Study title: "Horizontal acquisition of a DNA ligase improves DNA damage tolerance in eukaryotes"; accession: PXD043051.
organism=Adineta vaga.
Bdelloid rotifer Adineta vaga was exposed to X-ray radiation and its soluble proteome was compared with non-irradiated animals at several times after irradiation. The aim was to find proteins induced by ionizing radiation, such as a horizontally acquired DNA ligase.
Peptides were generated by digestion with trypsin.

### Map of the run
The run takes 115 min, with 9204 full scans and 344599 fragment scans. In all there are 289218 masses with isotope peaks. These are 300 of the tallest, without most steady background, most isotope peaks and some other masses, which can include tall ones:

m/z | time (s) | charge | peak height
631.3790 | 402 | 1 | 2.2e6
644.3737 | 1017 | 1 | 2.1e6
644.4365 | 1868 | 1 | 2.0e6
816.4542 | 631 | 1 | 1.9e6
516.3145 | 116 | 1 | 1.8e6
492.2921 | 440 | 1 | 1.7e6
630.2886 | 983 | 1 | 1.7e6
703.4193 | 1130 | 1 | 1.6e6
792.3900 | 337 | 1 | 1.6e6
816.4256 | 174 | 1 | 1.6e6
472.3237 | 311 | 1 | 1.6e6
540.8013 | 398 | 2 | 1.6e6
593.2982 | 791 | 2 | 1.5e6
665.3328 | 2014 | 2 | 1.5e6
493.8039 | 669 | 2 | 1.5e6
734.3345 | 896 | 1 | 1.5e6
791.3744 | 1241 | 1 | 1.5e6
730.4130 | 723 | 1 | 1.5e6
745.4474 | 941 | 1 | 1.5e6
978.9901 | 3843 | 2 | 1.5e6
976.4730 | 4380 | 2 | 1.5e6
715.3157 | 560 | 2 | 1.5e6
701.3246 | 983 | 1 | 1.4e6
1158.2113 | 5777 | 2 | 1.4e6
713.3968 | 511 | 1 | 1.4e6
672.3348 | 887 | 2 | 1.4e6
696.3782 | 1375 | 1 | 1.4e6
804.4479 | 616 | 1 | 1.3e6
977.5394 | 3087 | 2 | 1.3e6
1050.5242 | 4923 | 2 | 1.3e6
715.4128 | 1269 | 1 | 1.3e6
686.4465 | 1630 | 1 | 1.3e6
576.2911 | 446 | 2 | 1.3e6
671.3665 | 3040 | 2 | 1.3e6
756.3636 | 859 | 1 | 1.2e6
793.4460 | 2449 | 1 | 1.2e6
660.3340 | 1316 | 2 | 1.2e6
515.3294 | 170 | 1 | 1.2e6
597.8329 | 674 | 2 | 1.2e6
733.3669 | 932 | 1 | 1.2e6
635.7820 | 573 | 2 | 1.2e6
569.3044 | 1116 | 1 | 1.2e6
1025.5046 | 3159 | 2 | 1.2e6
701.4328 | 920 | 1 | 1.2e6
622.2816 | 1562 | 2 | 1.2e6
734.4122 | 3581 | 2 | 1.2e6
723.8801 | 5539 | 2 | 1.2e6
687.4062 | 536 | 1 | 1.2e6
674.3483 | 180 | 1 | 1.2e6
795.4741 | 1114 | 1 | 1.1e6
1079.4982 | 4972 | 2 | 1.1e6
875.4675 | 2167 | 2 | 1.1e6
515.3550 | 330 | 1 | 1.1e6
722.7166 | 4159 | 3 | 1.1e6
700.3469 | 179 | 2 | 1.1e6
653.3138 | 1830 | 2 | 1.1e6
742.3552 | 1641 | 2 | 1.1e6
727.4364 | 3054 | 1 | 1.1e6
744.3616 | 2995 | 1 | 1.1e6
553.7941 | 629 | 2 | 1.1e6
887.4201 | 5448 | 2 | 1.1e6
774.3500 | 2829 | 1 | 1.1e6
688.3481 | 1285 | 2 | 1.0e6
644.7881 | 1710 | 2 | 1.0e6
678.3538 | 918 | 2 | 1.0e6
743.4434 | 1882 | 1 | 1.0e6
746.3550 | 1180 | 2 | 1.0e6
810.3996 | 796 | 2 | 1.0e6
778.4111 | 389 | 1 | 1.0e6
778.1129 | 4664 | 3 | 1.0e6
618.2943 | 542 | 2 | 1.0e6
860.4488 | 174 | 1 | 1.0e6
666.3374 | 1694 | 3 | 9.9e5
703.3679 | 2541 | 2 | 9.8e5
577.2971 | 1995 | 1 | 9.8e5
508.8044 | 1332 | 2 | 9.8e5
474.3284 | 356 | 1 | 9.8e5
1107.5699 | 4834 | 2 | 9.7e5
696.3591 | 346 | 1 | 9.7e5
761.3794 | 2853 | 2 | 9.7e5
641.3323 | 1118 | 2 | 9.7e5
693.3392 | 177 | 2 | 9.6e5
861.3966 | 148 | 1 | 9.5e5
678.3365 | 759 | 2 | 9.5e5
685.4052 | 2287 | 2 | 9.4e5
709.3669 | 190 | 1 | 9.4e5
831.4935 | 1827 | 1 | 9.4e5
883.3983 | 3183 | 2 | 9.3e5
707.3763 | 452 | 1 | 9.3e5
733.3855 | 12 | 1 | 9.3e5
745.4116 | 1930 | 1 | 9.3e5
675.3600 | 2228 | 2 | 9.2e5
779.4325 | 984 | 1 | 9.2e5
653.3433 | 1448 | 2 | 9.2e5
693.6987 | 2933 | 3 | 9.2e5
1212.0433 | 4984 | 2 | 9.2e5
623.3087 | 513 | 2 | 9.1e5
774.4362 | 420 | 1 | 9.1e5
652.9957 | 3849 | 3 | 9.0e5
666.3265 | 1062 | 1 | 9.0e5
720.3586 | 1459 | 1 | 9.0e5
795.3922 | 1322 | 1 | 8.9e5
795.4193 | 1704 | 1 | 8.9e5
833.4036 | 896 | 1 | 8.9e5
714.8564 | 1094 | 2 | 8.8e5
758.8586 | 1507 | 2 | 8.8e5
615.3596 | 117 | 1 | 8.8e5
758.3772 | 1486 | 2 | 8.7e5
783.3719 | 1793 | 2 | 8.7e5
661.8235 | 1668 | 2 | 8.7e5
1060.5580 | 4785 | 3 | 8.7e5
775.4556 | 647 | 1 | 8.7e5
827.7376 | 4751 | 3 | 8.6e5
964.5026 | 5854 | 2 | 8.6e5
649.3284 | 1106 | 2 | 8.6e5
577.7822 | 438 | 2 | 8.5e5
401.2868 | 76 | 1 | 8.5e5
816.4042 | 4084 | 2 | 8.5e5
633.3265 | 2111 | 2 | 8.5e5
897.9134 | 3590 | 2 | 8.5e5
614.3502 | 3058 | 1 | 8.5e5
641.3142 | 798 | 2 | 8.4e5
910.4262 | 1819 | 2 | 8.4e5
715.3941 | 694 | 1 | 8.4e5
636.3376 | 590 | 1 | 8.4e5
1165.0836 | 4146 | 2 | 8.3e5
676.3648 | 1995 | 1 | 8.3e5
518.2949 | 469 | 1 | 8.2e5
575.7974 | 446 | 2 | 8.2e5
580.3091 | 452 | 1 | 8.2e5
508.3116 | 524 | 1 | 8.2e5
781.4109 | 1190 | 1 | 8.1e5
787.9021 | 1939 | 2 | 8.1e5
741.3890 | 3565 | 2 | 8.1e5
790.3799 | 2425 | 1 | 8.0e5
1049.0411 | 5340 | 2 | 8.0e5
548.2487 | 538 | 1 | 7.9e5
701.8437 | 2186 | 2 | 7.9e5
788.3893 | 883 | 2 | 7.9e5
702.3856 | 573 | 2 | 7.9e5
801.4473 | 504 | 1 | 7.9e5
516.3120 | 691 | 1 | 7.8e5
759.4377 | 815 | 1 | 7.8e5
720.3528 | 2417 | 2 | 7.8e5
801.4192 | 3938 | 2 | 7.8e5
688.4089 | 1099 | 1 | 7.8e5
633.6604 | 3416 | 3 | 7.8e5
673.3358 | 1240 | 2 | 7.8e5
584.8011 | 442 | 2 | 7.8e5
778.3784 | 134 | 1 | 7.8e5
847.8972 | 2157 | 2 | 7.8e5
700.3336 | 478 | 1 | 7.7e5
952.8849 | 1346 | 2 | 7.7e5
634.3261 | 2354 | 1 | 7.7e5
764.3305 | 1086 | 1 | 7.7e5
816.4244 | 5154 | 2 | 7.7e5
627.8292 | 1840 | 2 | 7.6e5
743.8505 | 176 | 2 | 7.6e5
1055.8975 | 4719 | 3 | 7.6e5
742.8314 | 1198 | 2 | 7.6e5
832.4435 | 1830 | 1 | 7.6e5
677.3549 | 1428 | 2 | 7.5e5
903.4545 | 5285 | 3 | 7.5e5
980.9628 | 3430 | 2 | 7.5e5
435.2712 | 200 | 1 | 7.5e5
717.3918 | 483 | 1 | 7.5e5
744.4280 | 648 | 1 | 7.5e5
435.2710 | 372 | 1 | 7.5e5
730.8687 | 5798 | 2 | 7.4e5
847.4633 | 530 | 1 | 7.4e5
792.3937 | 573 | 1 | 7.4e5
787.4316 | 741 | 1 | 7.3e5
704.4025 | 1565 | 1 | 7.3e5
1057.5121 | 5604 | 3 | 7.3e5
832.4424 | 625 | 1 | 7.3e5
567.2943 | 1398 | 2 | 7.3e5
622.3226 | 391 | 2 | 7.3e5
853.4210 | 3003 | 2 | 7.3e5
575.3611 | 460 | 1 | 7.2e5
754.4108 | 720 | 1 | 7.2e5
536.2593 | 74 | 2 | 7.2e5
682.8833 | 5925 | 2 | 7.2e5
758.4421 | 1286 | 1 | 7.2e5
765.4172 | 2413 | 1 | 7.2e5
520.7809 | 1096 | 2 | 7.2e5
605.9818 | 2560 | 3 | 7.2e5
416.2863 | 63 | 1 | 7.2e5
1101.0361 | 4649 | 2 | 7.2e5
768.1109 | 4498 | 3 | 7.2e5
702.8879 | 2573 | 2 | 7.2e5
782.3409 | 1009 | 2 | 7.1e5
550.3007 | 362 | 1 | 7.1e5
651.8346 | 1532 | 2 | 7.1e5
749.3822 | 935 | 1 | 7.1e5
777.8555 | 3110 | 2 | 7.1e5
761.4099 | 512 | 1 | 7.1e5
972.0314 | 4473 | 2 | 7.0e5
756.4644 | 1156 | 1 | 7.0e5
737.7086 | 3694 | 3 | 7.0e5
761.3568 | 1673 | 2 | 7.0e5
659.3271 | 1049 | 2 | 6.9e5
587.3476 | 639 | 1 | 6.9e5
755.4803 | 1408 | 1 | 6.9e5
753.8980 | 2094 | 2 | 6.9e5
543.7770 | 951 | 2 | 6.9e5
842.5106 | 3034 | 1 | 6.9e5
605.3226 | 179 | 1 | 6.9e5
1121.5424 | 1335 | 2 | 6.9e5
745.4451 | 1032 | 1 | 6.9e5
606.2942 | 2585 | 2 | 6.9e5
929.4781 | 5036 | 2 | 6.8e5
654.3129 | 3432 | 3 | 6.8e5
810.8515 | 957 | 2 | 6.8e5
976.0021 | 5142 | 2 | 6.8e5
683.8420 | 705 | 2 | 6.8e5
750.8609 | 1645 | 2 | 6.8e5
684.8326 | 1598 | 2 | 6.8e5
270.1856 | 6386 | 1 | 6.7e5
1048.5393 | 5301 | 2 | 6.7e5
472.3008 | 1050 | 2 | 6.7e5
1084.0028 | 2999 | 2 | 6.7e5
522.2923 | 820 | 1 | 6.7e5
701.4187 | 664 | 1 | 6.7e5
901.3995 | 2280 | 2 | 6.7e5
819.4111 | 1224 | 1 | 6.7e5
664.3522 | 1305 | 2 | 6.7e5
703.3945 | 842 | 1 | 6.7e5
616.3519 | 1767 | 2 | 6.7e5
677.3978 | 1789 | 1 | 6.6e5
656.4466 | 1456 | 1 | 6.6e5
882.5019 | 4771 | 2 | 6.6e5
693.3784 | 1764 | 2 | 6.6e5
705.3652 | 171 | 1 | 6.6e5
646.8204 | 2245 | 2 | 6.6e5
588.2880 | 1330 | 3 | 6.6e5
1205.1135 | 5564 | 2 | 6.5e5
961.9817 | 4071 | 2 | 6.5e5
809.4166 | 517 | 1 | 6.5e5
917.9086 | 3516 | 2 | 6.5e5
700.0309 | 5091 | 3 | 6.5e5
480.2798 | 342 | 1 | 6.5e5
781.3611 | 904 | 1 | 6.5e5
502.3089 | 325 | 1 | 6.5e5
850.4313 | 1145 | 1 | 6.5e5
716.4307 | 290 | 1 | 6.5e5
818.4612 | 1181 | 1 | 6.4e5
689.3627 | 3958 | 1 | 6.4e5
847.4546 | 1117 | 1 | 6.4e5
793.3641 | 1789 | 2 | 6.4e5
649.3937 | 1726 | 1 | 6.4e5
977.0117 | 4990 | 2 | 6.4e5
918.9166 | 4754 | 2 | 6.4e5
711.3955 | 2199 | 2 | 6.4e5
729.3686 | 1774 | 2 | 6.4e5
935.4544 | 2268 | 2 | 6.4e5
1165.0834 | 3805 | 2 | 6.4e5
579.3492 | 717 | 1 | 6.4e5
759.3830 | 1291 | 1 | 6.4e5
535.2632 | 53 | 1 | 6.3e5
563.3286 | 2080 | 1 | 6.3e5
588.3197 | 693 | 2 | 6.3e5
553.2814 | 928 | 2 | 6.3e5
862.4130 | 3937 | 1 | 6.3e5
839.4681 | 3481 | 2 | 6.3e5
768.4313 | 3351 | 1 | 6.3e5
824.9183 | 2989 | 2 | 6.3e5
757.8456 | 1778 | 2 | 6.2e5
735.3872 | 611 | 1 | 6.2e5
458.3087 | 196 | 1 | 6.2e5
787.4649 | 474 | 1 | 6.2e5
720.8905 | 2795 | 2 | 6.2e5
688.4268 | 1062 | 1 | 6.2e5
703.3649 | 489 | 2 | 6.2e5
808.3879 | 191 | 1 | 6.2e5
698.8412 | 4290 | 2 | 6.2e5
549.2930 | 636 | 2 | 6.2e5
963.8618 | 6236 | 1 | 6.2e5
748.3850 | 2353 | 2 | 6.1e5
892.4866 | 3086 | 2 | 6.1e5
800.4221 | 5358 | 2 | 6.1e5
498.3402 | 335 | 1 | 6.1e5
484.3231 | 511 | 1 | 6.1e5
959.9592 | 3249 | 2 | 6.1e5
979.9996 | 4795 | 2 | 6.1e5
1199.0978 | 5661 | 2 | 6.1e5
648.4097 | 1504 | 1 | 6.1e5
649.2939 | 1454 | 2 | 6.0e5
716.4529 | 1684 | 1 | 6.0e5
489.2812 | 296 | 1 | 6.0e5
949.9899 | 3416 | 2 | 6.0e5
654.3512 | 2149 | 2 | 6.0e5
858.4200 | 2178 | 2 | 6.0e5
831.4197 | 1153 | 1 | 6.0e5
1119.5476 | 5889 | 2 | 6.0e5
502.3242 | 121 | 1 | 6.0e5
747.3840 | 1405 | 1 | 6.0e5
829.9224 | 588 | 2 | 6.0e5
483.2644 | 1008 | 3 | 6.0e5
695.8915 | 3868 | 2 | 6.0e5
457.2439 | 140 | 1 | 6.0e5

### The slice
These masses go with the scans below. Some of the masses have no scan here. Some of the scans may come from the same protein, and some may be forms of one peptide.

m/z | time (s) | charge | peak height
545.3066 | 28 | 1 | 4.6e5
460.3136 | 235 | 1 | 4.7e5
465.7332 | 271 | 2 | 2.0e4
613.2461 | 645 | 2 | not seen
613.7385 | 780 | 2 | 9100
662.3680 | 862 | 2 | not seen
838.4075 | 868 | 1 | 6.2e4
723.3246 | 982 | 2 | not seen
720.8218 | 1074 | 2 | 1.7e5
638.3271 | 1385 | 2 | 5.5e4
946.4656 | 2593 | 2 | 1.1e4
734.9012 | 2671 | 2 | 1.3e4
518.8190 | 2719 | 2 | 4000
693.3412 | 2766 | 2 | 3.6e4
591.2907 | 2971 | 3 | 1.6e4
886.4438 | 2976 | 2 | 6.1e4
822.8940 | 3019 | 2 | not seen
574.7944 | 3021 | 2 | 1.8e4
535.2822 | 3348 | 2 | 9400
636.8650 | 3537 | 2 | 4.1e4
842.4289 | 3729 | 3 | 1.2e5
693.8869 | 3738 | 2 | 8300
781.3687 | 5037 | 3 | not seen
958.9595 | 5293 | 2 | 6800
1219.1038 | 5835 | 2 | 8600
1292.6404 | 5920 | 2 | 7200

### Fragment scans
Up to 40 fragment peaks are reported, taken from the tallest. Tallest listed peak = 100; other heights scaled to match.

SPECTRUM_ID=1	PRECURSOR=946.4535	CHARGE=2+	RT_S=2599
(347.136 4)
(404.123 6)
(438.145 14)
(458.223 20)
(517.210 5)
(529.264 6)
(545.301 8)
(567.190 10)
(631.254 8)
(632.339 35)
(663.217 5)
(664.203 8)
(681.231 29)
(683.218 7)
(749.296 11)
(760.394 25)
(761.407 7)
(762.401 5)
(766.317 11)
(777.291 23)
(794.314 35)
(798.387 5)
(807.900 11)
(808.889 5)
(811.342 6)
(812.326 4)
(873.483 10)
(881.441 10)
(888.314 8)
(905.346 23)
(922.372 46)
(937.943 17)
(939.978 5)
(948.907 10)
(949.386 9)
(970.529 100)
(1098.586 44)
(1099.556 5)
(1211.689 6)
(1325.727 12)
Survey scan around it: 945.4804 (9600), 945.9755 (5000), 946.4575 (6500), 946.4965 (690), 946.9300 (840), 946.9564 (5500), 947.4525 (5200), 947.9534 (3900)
Peptide: not identified

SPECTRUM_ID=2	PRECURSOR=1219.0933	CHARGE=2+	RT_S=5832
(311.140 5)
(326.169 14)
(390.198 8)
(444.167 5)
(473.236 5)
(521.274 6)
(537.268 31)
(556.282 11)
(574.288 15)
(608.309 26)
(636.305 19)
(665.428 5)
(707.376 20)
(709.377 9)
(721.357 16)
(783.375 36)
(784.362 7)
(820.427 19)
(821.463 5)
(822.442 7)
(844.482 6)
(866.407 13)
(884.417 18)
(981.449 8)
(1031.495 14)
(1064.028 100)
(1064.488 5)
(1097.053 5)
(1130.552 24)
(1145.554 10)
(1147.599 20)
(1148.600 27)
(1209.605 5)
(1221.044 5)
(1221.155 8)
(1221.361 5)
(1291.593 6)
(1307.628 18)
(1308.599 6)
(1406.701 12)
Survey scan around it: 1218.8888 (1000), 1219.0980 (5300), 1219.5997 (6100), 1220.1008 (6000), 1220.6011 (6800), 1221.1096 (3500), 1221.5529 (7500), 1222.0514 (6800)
Peptide: FYPLDFTFVC[Carbamidomethyl]PTELVAFNEK (99%)
Fragment assignments: 390.198: y3, 537.268: y4, 608.309: y5, 707.376: y6, 1147.599: y10, 1307.628: y11, 1406.701: y12, 1064.028: y18 2+, 1145.554: y19 2+, 311.140: b2, 521.274: b4, 636.305: b5, 783.375: b6, 884.417: b7, 1031.495: b8, 1130.552: b9, 866.407: b7-H2O, 326.169: int(PLD), 473.236: int(PLDF), 574.288: int(PLDFT), 721.357: int(PLDFTF), 1148.600: y10 iso1

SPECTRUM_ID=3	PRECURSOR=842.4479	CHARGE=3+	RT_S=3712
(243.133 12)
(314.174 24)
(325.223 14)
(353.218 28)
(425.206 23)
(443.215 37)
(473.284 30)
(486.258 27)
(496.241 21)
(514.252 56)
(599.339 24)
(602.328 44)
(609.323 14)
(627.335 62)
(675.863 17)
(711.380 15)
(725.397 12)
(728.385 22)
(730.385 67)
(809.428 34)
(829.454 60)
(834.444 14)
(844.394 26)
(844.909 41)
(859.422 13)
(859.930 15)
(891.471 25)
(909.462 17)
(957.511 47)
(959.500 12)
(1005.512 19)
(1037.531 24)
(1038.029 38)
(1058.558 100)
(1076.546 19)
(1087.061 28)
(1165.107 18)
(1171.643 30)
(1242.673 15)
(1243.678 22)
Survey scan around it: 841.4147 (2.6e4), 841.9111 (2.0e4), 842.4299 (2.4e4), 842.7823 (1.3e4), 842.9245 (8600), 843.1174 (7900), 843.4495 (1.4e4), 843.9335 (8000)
Peptide: not identified
Seems to contain ions of: EALEAITQVQEGLQR [z=2] - 443.215: b4, 473.284: y4, 514.252: b5, 602.328: y5, 627.335: b6, 728.385: b7, 730.385: y6, 829.454: y7, 957.511: y8, 1058.558: y9, 1171.643: y10, 1242.673: y11

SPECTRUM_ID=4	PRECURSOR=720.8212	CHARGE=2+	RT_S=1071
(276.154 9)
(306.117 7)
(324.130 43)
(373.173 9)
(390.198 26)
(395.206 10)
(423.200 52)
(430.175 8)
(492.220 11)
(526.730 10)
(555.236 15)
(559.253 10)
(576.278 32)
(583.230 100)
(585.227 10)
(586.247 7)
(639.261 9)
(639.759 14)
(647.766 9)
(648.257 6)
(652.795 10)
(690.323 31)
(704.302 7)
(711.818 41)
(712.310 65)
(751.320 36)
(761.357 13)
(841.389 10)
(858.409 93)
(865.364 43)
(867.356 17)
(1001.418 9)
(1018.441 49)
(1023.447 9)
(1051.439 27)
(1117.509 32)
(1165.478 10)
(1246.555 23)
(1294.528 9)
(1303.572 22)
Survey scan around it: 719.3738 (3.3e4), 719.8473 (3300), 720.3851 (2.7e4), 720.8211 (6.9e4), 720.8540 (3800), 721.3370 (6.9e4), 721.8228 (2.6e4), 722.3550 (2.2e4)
Peptide: HGEVC[Carbamidomethyl]PANWNEK (99%)
Fragment assignments: 276.154: y2, 390.198: y3, 576.278: y4, 690.323: y5, 761.357: y6, 858.409: y7, 1018.441: y8, 1117.509: y9, 559.253: y9 2+, 1246.555: y10, 1303.572: y11, 324.130: b3, 423.200: b4, 583.230: b5, 751.320: b7, 865.364: b8, 1051.439: b9, 1165.478: b10, 1294.528: b11, 647.766: b11 2+, 373.173: y3-NH3, 841.389: y7-NH3, 1001.418: y8-NH3, 306.117: b3-H2O, 639.261: b11-NH3 2+, 395.206: a4, 555.236: a5, 1023.447: a9, 711.818: precursor-H2O 2+, 712.310: precursor-NH3 2+, 430.175: int(WNE), 639.759: b11-NH3 2+ iso1

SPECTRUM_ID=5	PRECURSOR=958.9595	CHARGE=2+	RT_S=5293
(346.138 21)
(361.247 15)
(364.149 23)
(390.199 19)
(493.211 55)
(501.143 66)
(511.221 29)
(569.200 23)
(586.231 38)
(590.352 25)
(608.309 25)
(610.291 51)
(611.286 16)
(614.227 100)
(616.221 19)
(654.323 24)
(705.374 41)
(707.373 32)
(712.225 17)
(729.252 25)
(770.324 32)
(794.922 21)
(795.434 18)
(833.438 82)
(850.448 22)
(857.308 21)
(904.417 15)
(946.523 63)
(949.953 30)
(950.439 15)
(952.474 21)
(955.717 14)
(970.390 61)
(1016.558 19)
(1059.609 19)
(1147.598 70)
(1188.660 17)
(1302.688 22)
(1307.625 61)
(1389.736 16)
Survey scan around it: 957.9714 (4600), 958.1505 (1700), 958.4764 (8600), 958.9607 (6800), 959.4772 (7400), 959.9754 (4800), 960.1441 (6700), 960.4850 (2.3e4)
Relative to scan 2, the neutral mass is about 520.27 Da lighter. The peaks in common include scan 2's y3, y5, y6, y10 and y11. Shifted by that mass: that scan's b7 to 364.149 (b3 here), b8 to 511.221 (b4 here), b9 to 610.291 (b5 here).
Peptide: DFTFVC[Carbamidomethyl]PTELVAFNEK (90%)
Fragment assignments: 390.199: y3, 608.309: y5, 707.373: y6, 1147.598: y10, 1307.625: y11, 654.323: y11 2+, 364.149: b3, 511.221: b4, 610.291: b5, 770.324: b6, 346.138: b3-H2O, 493.211: b4-H2O, 949.953: precursor-H2O 2+, 950.439: precursor-NH3 2+

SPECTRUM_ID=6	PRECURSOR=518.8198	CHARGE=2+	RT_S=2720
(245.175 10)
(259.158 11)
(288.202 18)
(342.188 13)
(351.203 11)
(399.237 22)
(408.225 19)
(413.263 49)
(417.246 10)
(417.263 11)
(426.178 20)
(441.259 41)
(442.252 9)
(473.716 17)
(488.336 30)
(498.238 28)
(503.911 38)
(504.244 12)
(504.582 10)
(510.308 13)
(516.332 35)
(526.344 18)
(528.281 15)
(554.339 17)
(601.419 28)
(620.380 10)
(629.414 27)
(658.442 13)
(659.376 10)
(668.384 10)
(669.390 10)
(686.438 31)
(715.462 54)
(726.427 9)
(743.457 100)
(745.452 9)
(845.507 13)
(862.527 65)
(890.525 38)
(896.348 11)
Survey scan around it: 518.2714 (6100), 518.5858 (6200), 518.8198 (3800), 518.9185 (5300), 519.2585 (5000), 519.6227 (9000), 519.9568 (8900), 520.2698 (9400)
Peptide: RFIVLGGFK (99%)
Fragment assignments: 351.203: y3, 408.225: y4, 620.380: y6, 417.263: b3, 516.332: b4, 629.414: b5, 686.438: b6, 743.457: b7, 890.525: b8, 726.427: b7-NH3, 488.336: a4, 601.419: a5, 658.442: a6, 715.462: a7, 862.527: a8, 510.308: precursor-NH3 2+

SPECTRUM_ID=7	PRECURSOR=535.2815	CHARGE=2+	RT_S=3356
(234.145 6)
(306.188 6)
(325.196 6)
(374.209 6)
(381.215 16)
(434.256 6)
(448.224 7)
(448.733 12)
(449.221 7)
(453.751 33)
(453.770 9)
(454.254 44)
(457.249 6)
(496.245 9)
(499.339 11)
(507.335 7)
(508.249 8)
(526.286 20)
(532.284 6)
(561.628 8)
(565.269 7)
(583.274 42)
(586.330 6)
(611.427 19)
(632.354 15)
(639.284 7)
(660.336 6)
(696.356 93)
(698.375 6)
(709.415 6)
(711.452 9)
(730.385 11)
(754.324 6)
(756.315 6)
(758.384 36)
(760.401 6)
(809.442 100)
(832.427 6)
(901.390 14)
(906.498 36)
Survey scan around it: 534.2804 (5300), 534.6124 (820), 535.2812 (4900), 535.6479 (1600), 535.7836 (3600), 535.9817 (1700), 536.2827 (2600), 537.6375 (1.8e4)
Peptide: YPLLSDFSK (99%)
Fragment assignments: 234.145: y2, 381.215: y3, 496.245: y4, 583.274: y5, 696.356: y6, 809.442: y7, 906.498: y8, 453.751: y8 2+, 374.209: b3, 565.269: y5-H2O, 526.286: precursor-H2O 2+

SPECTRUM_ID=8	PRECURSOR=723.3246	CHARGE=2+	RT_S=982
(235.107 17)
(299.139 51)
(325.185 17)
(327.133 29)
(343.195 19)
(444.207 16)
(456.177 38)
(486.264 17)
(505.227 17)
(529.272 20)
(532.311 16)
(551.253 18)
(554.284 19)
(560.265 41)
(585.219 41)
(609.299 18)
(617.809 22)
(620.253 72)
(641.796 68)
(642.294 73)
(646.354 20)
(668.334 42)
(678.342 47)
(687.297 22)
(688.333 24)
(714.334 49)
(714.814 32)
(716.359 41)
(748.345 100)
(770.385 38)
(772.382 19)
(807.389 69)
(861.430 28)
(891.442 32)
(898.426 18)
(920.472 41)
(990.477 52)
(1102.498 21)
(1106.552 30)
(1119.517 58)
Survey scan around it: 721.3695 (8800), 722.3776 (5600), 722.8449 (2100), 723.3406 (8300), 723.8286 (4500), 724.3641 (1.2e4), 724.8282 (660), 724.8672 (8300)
Peptide: YYEEIKDENDK (99%)
Fragment assignments: 505.227: y4, 620.253: y5, 748.345: y6, 861.430: y7, 990.477: y8, 1119.517: y9, 560.265: y9 2+, 641.796: y10 2+, 327.133: b2, 456.177: b3, 585.219: b4, 1102.498: y9-NH3, 551.253: y9-H2O 2+, 299.139: a2, 714.814: precursor-NH3 2+, 642.294: y10 2+ iso1

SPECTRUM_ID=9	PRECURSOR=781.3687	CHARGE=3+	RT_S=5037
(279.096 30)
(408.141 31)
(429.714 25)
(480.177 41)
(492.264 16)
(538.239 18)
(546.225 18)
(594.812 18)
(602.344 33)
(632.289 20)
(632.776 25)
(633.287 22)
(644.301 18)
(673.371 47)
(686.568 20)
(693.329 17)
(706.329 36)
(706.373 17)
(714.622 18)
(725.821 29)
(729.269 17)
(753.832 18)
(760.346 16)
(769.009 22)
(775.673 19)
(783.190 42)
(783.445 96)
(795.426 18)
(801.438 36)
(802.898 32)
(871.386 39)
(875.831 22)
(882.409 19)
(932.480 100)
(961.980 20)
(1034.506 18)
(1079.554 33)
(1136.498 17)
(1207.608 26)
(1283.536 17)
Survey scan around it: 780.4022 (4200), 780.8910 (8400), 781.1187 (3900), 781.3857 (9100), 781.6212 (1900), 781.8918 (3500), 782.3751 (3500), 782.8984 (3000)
Peptide: DYEAMKPSVNQFMQAWLQR (90%)
Fragment assignments: 602.344: y4, 673.371: y5, 801.438: y6, 932.480: y7, 1079.554: y8, 1207.608: y9, 802.898: y13 2+, 279.096: b2, 408.141: b3, 632.289: b11 2+

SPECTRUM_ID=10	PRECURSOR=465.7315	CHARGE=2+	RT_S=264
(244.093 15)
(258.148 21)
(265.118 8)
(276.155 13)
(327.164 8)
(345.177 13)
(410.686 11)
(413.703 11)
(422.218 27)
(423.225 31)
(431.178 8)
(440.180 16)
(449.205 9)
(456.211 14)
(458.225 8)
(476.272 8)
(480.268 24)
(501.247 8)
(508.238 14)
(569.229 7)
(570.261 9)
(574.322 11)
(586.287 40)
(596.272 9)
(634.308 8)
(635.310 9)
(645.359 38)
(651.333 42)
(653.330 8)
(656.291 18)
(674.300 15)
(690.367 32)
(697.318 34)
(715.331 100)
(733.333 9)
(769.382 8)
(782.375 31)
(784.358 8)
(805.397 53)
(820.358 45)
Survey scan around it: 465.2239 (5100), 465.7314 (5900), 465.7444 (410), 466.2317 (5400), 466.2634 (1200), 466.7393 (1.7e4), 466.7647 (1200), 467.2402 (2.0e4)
Peptide: SKEYFEK (95%)
Fragment assignments: 276.155: y2, 423.225: y3, 586.287: y4, 715.331: y5, 422.218: y6 2+, 345.177: b3, 508.238: b4, 784.358: b6, 258.148: y2-H2O, 697.318: y5-H2O, 413.703: y6-NH3 2+, 327.164: b3-H2O, 440.180: int(EYF), 569.229: int(EYFE)

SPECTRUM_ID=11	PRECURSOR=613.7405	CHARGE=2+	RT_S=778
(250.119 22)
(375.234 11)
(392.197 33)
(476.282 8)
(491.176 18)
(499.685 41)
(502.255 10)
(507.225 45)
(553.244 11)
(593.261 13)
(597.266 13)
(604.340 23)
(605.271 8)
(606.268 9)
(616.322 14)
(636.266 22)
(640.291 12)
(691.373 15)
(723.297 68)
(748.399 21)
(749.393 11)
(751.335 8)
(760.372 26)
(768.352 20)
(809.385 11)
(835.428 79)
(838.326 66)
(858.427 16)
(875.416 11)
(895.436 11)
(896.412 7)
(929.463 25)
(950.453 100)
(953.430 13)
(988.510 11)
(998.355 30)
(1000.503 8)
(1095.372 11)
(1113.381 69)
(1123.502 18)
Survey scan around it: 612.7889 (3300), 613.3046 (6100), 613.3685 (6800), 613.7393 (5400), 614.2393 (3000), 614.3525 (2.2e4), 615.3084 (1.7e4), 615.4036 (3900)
Peptide: IDC[Carbamidomethyl]DSEN[Deamidated]GGMK (99%)
Fragment assignments: 392.197: y4, 507.225: y5, 636.266: y6, 723.297: y7, 838.326: y8, 998.355: y9, 499.685: y9 2+, 1113.381: y10, 1095.372: y10-H2O

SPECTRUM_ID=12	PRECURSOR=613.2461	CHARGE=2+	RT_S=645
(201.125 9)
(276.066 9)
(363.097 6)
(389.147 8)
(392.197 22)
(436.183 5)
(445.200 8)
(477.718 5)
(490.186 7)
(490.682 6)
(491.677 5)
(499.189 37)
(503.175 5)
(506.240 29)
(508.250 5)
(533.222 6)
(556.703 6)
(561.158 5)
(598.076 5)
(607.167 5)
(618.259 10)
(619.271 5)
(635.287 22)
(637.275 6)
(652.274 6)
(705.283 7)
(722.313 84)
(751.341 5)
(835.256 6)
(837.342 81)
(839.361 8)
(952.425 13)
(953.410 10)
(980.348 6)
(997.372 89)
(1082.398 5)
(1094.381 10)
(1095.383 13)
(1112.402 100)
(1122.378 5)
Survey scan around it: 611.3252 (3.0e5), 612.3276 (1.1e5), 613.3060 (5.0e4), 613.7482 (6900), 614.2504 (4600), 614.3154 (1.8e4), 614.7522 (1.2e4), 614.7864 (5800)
Compared with scan 11, this peptide measures about 0.99 Da lighter. Shared peaks include scan 11's y4. Moved by the same mass: that scan's y5 to 506.240, y6 to 635.287, y7 to 722.313, y8 to 837.342, y9 to 997.372.
Peptide: IDC[Carbamidomethyl]DSENGGMK (99%)
Fragment assignments: 392.197: y4, 506.240: y5, 635.287: y6, 722.313: y7, 837.342: y8, 997.372: y9, 499.189: y9 2+, 1112.402: y10, 556.703: y10 2+, 389.147: b3, 618.259: y6-NH3, 705.283: y7-NH3, 980.348: y9-NH3, 490.186: y9-H2O 2+, 490.682: y9-NH3 2+, 1094.381: y10-H2O, 1095.383: y10-NH3, 201.125: a2, 276.066: int(DC[Carbamidomethyl]), 363.097: int(C[Carbamidomethyl]DS)

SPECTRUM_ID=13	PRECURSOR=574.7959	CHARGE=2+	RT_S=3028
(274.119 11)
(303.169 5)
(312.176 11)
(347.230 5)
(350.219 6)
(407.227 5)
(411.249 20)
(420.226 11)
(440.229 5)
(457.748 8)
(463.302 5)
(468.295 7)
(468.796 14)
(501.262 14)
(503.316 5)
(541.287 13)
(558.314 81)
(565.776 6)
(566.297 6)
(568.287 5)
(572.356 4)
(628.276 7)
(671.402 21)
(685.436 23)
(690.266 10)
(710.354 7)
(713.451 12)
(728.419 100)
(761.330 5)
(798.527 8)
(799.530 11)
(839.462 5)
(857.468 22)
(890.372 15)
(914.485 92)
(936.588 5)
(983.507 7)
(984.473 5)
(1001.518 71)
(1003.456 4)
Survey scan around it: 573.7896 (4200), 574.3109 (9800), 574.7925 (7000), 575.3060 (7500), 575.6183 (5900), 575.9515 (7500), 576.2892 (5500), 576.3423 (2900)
Peptide: FSGEGLFVHR (99%)
Fragment assignments: 312.176: y2, 411.249: y3, 558.314: y4, 671.402: y5, 728.419: y6, 857.468: y7, 914.485: y8, 457.748: y8 2+, 1001.518: y9, 501.262: y9 2+, 541.287: y4-NH3, 839.462: y7-H2O, 420.226: y7-H2O 2+, 983.507: y9-H2O, 274.119: b3-H2O

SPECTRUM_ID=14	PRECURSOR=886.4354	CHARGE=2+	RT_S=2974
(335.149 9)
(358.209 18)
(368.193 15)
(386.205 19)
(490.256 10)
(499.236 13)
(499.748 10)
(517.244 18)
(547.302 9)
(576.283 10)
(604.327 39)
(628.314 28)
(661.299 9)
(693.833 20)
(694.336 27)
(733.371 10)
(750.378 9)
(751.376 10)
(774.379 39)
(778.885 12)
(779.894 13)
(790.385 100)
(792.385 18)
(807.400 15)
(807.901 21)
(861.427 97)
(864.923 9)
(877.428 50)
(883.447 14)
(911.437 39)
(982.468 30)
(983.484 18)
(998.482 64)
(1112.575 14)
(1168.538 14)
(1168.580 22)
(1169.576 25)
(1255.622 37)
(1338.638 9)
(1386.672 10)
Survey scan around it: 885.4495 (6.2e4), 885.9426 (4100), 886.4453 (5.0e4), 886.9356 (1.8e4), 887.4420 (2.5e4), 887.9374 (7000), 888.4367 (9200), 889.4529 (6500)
Peptide: TGGGLISGMHAGEGLVC[Carbamidomethyl]R (99%)
Fragment assignments: 335.149: y2, 547.302: y4, 604.327: y5, 733.371: y6, 790.385: y7, 861.427: y8, 998.482: y9, 499.748: y9 2+, 1386.672: y13, 693.833: y13 2+, 750.378: y14 2+, 778.885: y15 2+, 807.400: y16 2+, 386.205: b5, 774.379: b9, 911.437: b10, 982.468: b11, 1168.538: b13, 1338.638: b15, 368.193: b5-H2O, 358.209: a5, 883.447: a10, 877.428: precursor-H2O 2+, 694.336: y13 2+ iso1, 807.901: y16 2+ iso1

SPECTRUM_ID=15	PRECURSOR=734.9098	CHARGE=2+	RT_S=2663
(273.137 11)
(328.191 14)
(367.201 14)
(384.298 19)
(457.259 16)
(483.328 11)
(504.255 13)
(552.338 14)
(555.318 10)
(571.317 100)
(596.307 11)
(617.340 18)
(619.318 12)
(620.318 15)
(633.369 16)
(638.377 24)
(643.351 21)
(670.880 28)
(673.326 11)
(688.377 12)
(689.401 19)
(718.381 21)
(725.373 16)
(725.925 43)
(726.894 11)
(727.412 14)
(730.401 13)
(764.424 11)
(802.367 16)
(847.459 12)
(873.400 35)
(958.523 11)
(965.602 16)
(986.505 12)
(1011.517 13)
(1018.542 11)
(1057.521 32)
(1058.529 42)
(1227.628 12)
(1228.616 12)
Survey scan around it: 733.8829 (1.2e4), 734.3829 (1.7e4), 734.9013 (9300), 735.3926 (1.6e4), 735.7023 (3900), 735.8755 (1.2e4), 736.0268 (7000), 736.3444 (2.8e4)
Peptide: KIAVALAEYAYEK (99%)
Fragment assignments: 673.326: y5, 802.367: y6, 873.400: y7, 1057.521: y9, 1227.628: y11, 483.328: b5, 1058.529: y9 iso1
Apparently also in the isolation window: KPLITDLALHYGK [z=2] - 367.201: y3, 504.255: y4, 617.340: y5, 688.377: y6, 965.602: b9

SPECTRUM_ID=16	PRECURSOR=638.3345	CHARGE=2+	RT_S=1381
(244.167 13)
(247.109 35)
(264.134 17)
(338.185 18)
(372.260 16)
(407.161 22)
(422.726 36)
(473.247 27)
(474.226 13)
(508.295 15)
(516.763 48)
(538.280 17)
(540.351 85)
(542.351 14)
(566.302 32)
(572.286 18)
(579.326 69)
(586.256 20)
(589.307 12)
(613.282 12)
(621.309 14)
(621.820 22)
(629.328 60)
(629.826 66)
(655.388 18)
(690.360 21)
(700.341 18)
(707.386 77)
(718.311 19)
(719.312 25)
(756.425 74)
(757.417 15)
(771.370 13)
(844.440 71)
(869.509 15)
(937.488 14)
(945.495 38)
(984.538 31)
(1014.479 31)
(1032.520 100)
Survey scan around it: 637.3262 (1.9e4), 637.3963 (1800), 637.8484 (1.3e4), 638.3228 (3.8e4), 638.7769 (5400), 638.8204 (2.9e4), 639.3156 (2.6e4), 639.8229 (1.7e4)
Peptide: QYDITDPAKPK (99%)
Fragment assignments: 244.167: y2, 372.260: y3, 540.351: y5, 655.388: y6, 756.425: y7, 869.509: y8, 984.538: y9, 407.161: b3, 1032.520: b9, 516.763: b9 2+, 718.311: b6-H2O, 1014.479: b9-H2O, 264.134: a2, 629.328: precursor-H2O 2+, 629.826: precursor-NH3 2+

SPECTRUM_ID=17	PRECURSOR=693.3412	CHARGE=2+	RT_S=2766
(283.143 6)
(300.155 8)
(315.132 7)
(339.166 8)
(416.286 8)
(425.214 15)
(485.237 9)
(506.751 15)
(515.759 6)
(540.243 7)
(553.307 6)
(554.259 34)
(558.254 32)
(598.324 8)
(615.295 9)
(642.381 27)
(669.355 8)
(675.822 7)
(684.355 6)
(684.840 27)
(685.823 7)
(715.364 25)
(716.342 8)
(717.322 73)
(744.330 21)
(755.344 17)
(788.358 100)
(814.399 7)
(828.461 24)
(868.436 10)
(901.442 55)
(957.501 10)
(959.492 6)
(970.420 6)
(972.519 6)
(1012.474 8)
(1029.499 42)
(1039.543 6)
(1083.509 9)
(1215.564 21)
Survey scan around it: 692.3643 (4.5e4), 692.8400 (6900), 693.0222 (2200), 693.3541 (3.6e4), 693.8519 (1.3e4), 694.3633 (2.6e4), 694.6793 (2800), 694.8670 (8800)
Peptide: GIGEQLAYEYSR (99%)
Fragment assignments: 425.214: y3, 554.259: y4, 717.322: y5, 788.358: y6, 901.442: y7, 1029.499: y8, 1215.564: y10, 485.237: b5, 598.324: b6, 669.355: b7, 1012.474: y8-NH3, 339.166: b4-H2O, 300.155: int(IGE), 315.132: int(GEQ)

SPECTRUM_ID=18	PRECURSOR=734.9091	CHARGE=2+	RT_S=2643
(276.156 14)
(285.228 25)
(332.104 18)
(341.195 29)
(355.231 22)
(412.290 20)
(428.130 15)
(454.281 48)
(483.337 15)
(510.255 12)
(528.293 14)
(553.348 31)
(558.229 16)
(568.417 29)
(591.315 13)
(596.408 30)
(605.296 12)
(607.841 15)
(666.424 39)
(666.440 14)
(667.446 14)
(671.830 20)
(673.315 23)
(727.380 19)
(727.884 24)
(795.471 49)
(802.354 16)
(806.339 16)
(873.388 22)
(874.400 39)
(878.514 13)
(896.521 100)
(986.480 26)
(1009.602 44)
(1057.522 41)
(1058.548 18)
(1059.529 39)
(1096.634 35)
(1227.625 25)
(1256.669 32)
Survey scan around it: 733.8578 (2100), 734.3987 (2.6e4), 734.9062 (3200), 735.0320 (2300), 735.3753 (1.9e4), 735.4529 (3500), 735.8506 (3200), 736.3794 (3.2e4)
Same precursor as scan 15 and at about the same time. Shared peaks include that scan's b5, y5, y6, y7, y9 and y11.
Peptide: KIAVALAEYAYEK (99%)
Fragment assignments: 276.156: y2, 510.255: y4, 673.315: y5, 802.354: y6, 873.388: y7, 986.480: y8, 1057.522: y9, 1227.625: y11, 412.290: b4, 483.337: b5, 596.408: b6, 667.446: b7, 285.228: a3, 568.417: a6, 355.231: int(IAVA)

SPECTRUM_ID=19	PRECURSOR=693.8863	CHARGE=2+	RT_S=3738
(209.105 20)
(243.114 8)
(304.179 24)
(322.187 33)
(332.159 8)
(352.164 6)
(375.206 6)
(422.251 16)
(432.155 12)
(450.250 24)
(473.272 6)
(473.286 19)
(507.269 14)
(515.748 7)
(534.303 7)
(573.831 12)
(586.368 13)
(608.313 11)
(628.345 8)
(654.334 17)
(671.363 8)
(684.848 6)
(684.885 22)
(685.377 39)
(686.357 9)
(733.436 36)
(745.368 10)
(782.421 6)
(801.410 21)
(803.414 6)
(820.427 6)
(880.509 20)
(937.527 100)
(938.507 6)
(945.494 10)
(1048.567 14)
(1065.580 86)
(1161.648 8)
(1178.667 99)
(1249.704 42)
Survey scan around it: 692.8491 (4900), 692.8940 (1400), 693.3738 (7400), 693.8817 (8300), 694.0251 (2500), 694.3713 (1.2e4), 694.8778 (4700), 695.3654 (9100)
Peptide: HAIQGFFLNLAR (99%)
Fragment assignments: 473.286: y4, 586.368: y5, 733.436: y6, 880.509: y7, 937.527: y8, 1065.580: y9, 1178.667: y10, 1249.704: y11, 209.105: b2, 322.187: b3, 450.250: b4, 507.269: b5, 654.334: b6, 801.410: b7, 1048.567: y9-NH3, 1161.648: y10-NH3, 304.179: b3-H2O, 422.251: a4, 684.885: precursor-H2O 2+, 685.377: precursor-NH3 2+, 352.164: int(GFF), 375.206: int(FLN)

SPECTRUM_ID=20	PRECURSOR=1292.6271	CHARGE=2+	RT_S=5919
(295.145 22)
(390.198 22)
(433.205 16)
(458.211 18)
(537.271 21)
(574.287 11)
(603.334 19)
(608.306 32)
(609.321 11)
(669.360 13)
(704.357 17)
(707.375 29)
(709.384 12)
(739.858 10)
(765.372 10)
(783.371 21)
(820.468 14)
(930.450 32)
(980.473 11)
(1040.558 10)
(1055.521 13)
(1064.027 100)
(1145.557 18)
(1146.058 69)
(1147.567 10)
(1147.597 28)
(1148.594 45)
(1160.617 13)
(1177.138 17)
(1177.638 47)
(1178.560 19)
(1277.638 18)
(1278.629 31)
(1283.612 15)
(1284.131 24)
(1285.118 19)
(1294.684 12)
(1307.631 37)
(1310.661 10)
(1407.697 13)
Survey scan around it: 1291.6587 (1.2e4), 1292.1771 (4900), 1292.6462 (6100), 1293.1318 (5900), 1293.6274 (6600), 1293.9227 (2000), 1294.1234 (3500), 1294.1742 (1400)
Relative to scan 2, the neutral mass is about 147.07 Da heavier. The peaks in common include that scan's y3, y4, y5, y6, y10, y11, y18 2+ and y19 2+. Moved by the same mass: that scan's b2 to 458.211 (b3 here), b5 to 783.371 (b6 here), b6 to 930.450 (b7 here), b8 to 1178.560 (b9 here), b9 to 1277.638 (b10 here).
Peptide: FFYPLDFTFVC[Carbamidomethyl]PTELVAFNEK (99%)
Fragment assignments: 390.198: y3, 537.271: y4, 608.306: y5, 707.375: y6, 820.468: y7, 1147.597: y10, 1307.631: y11, 1064.027: y18 2+, 1145.557: y19 2+, 295.145: b2, 458.211: b3, 783.371: b6, 930.450: b7, 1178.560: b9, 1277.638: b10, 1055.521: y18-NH3 2+, 765.372: b6-H2O, 1283.612: precursor-H2O 2+, 1284.131: precursor-NH3 2+, 574.287: int(PLDFT)

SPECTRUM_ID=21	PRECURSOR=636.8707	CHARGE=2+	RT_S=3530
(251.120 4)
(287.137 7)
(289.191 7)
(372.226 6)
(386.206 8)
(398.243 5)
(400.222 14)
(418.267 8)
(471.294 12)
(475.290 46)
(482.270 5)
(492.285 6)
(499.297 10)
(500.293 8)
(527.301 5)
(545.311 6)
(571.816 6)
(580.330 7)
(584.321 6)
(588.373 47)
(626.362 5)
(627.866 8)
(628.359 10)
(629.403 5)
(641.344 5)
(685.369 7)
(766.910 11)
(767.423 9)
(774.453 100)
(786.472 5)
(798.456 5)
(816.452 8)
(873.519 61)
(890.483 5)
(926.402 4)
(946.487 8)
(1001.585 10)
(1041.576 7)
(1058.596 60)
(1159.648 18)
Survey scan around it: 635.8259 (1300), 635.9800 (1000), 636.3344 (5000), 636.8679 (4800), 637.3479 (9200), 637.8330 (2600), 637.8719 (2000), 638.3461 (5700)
Peptide: LTGQVWLGGLTK (99%)
Fragment assignments: 418.267: y4, 475.290: y5, 588.373: y6, 774.453: y7, 873.519: y8, 1001.585: y9, 1058.596: y10, 1159.648: y11, 580.330: y11 2+, 400.222: b4, 499.297: b5, 685.369: b6, 798.456: b7, 492.285: y9-H2O 2+, 1041.576: y10-NH3, 571.816: y11-NH3 2+, 482.270: b5-NH3, 372.226: a4, 471.294: a5, 627.866: precursor-H2O 2+, 628.359: precursor-NH3 2+, 287.137: int(TGQ), 386.206: int(TGQV), 527.301: int(QVWL)

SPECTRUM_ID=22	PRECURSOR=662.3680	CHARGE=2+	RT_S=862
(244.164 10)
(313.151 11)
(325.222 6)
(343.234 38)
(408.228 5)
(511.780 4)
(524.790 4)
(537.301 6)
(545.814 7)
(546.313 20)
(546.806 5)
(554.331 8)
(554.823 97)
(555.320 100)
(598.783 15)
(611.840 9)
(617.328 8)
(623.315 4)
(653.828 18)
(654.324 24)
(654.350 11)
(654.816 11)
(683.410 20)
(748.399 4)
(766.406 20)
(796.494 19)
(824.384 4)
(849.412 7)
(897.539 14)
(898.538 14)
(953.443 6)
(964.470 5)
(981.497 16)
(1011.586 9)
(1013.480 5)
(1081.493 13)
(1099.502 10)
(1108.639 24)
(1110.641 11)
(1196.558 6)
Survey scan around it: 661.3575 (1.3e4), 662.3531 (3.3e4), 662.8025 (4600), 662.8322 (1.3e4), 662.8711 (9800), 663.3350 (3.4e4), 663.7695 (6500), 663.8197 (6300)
Peptide: TNPNTIKPDPVK (99%)
Fragment assignments: 343.234: y3, 555.320: y5, 683.410: y6, 796.494: y7, 897.539: y8, 1011.586: y9, 1108.639: y10, 554.823: y10 2+, 611.840: y11 2+, 313.151: b3, 981.497: b9, 325.222: y3-H2O, 537.301: y5-H2O, 545.814: y10-H2O 2+, 546.313: y10-NH3 2+, 623.315: b6-H2O, 964.470: b9-NH3, 554.331: int(PNTIK), 898.538: y8 iso1

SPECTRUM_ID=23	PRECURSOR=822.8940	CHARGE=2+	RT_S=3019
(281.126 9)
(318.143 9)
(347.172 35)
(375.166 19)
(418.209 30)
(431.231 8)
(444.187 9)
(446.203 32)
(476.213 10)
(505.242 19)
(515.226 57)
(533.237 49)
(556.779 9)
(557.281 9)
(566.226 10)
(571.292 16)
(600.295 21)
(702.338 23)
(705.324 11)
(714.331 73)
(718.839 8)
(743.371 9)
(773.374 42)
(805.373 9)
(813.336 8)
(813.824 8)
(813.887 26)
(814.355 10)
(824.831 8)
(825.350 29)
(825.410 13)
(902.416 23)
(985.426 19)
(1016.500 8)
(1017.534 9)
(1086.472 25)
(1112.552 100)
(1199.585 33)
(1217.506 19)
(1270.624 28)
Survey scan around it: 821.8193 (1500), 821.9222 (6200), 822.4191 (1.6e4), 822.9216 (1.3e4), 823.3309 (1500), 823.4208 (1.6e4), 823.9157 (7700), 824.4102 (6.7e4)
Peptide: GPGYATPLDAMQNGPR (90%)
Fragment assignments: 571.292: y5, 702.338: y6, 773.374: y7, 1199.585: y11, 600.295: y11 2+, 1270.624: y12, 375.166: b4, 446.203: b5, 347.172: a4, 418.209: a5, 813.887: precursor-H2O 2+, 318.143: int(PGY)

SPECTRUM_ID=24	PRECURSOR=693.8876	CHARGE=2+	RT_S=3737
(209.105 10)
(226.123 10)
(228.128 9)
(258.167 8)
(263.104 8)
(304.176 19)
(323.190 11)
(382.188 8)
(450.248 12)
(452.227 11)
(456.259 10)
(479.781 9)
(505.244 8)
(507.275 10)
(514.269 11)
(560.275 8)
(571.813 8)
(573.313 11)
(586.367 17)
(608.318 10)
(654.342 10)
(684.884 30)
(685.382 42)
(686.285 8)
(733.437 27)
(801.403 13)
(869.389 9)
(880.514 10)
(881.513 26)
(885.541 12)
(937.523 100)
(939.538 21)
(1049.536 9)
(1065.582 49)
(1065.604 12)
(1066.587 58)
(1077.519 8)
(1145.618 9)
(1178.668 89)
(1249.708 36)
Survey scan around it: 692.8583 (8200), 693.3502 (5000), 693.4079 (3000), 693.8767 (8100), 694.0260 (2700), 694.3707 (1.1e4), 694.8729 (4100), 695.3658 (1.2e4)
Same precursor as scan 19 and at about the same time. The peaks in common include that scan's b7, y5, y6, y7, y8, y9, y10 and y11.
Peptide: HAIQGFFLNLAR (99%)
Fragment assignments: 586.367: y5, 733.437: y6, 880.514: y7, 937.523: y8, 1065.582: y9, 1178.668: y10, 1249.708: y11, 209.105: b2, 450.248: b4, 507.275: b5, 654.342: b6, 801.403: b7, 456.259: y4-NH3, 304.176: b3-H2O, 684.884: precursor-H2O 2+, 685.382: precursor-NH3 2+, 1066.587: y9 iso1

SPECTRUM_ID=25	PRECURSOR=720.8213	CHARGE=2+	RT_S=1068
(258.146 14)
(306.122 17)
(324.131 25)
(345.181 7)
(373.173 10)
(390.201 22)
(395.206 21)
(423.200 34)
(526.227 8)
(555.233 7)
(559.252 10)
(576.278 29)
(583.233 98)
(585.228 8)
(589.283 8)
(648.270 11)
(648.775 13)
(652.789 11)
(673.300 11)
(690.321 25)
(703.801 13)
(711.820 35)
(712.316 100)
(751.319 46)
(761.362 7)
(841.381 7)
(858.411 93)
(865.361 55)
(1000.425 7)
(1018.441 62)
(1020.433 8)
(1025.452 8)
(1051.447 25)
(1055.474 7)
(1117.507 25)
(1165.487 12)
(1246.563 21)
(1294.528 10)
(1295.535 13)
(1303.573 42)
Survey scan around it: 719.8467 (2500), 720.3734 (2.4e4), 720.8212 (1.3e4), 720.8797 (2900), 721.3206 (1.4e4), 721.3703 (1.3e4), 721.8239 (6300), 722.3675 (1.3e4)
The same precursor as scan 4 and at about the same time. The peaks in common include that scan's y5, y6, y7, y8, y9, y9 2+, y10 and y11.
Peptide: HGEVC[Carbamidomethyl]PANWNEK (99%)
Fragment assignments: 390.201: y3, 576.278: y4, 690.321: y5, 761.362: y6, 858.411: y7, 1018.441: y8, 1117.507: y9, 559.252: y9 2+, 1246.563: y10, 1303.573: y11, 324.131: b3, 423.200: b4, 583.233: b5, 751.319: b7, 865.361: b8, 1051.447: b9, 526.227: b9 2+, 1165.487: b10, 1294.528: b11, 258.146: y2-H2O, 373.173: y3-NH3, 673.300: y5-NH3, 841.381: y7-NH3, 1000.425: y8-H2O, 306.122: b3-H2O, 395.206: a4, 555.233: a5, 711.820: precursor-H2O 2+, 712.316: precursor-NH3 2+, 1295.535: b11 iso1

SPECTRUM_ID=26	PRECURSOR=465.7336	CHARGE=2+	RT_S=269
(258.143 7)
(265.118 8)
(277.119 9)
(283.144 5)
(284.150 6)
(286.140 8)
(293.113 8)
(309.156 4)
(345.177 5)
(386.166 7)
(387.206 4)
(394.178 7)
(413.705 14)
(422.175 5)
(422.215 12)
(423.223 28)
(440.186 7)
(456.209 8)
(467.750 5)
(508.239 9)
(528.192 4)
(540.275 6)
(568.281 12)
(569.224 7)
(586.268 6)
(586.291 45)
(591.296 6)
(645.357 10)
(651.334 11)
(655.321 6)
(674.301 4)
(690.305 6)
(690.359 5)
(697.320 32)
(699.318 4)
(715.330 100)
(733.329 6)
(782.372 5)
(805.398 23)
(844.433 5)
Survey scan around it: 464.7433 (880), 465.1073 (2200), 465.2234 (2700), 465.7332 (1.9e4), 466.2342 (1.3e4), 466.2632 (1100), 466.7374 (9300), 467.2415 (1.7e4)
Same precursor as scan 10 and at about the same time. The peaks in common include scan 10's b3, b4, y3, y4, y5 and y6 2+.
Peptide: SKEYFEK (85%)
Fragment assignments: 423.223: y3, 586.291: y4, 715.330: y5, 422.215: y6 2+, 345.177: b3, 508.239: b4, 258.143: y2-H2O, 568.281: y4-H2O, 697.320: y5-H2O, 413.705: y6-NH3 2+, 265.118: int(EY-CO), 277.119: int(FE), 293.113: int(EY), 569.224: int(EYFE)

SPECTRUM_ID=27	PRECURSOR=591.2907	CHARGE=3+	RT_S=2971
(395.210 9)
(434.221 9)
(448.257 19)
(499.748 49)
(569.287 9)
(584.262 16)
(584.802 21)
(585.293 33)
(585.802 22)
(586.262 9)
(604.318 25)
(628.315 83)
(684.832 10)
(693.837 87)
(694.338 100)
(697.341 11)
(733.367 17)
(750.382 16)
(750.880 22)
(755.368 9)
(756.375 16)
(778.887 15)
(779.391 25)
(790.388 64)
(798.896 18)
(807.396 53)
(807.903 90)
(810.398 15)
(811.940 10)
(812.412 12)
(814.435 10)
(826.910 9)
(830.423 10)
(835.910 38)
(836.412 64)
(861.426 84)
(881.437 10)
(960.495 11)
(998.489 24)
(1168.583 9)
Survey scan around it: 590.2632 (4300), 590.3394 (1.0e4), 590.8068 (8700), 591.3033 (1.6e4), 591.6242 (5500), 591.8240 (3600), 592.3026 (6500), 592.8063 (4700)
Same neutral mass as scan 14, in a different charge state and at about the same time. Recurring here: scan 14's y7, y8, y9, y9 2+, y13 2+, y14 2+, y15 2+ and y16 2+.
Peptide: TGGGLISGMHAGEGLVC[Carbamidomethyl]R (99%)
Fragment assignments: 434.221: y3, 604.318: y5, 733.367: y6, 790.388: y7, 861.426: y8, 998.489: y9, 499.748: y9 2+, 693.837: y13 2+, 750.382: y14 2+, 778.887: y15 2+, 807.396: y16 2+, 835.910: y17 2+, 684.832: y13-H2O 2+, 798.896: y16-NH3 2+, 826.910: y17-H2O 2+, 756.375: b9-H2O, 585.293: precursor-H2O 3+, 694.338: y13 2+ iso1, 750.880: y14 2+ iso1, 779.391: y15 2+ iso1, 807.903: y16 2+ iso1, 836.412: y17 2+ iso1

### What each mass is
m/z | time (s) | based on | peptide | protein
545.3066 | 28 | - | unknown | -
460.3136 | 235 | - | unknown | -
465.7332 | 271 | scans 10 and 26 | SKEYFEK | Thioredoxin peroxidase (A0A814PWU0)
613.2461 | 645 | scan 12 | IDC[Carbamidomethyl]DSENGGMK | Methanethiol oxidase (A0A815NGK0)
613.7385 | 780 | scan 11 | IDC[Carbamidomethyl]DSEN[Deamidated]GGMK | Methanethiol oxidase (A0A815NGK0)
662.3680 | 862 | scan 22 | TNPNTIKPDPVK | Thioredoxin peroxidase (A0A814PWU0)
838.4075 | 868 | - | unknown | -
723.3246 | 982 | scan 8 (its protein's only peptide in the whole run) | YYEEIKDENDK | EF-hand domain-containing protein (A0A813SH05) (rests on one peptide)
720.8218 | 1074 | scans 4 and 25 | HGEVC[Carbamidomethyl]PANWNEK | Thioredoxin peroxidase (A0A814PWU0)
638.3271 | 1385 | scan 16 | QYDITDPAKPK | Methanethiol oxidase (A0A815NGK0)
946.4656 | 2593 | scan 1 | unknown | -
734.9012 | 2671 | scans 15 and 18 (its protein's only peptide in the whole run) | KIAVALAEYAYEK | Malic enzyme (A0A814GZ41) (rests on one peptide)
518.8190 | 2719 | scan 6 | RFIVLGGFK | Methanethiol oxidase (A0A815NGK0)
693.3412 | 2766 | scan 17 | GIGEQLAYEYSR | Uncharacterized protein (A0A815WEE9)
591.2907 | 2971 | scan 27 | TGGGLISGMHAGEGLVC[Carbamidomethyl]R | Altered inheritance of mitochondria protein 24, mitochondrial (A0A818VN37)
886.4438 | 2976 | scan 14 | TGGGLISGMHAGEGLVC[Carbamidomethyl]R | Altered inheritance of mitochondria protein 24, mitochondrial (A0A818VN37)
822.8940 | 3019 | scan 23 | GPGYATPLDAMQNGPR | Methanethiol oxidase (A0A815NGK0)
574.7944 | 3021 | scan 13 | FSGEGLFVHR | Altered inheritance of mitochondria protein 24, mitochondrial (A0A818VN37)
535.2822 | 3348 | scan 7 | YPLLSDFSK | Thioredoxin peroxidase (A0A814PWU0)
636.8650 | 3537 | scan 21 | LTGQVWLGGLTK | Methanethiol oxidase (A0A815NGK0)
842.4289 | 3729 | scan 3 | unknown | -
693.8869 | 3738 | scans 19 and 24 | HAIQGFFLNLAR | Uncharacterized protein (A0A815WEE9)
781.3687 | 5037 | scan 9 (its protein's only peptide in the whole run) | DYEAMKPSVNQFMQAWLQR | Little elongation complex subunit 2 C-terminal domain-containing protein (A0A813X6Z1) (rests on one peptide)
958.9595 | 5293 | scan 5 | DFTFVC[Carbamidomethyl]PTELVAFNEK | Thioredoxin peroxidase (A0A814PWU0)
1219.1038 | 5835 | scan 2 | FYPLDFTFVC[Carbamidomethyl]PTELVAFNEK | Thioredoxin peroxidase (A0A814PWU0)
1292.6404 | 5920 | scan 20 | FFYPLDFTFVC[Carbamidomethyl]PTELVAFNEK | Thioredoxin peroxidase (A0A814PWU0)

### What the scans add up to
- Scans 2, 4, 5, 7, 10, 20, 22, 25 and 26: 7 peptides of Thioredoxin peroxidase (XAT740_LOCUS18916, A0A814PWU0, Adineta ricciae). These scans cover residues 73-93, 133-141 and 201-231 of its 233 residues.
- Scans 6, 11, 12, 16, 21 and 23: 5 peptides of Methanethiol oxidase (EDS130_LOCUS38546, A0A815NGK0, Adineta ricciae). These scans cover residues 12-27, 94-102, 334-356 and 411-421 of its 456 residues.
- Scans 13, 14 and 27: 2 peptides of Altered inheritance of mitochondria protein 24, mitochondrial (JYZ213_LOCUS26814, A0A818VN37, Adineta steineri). These scans cover residues 139-148 and 193-210 of its 240 residues.
- Scans 17, 19 and 24: 2 peptides of Uncharacterized protein (EDS130_LOCUS41082, A0A815WEE9, Adineta ricciae). These scans cover residues 49-60 and 202-213 of its 301 residues.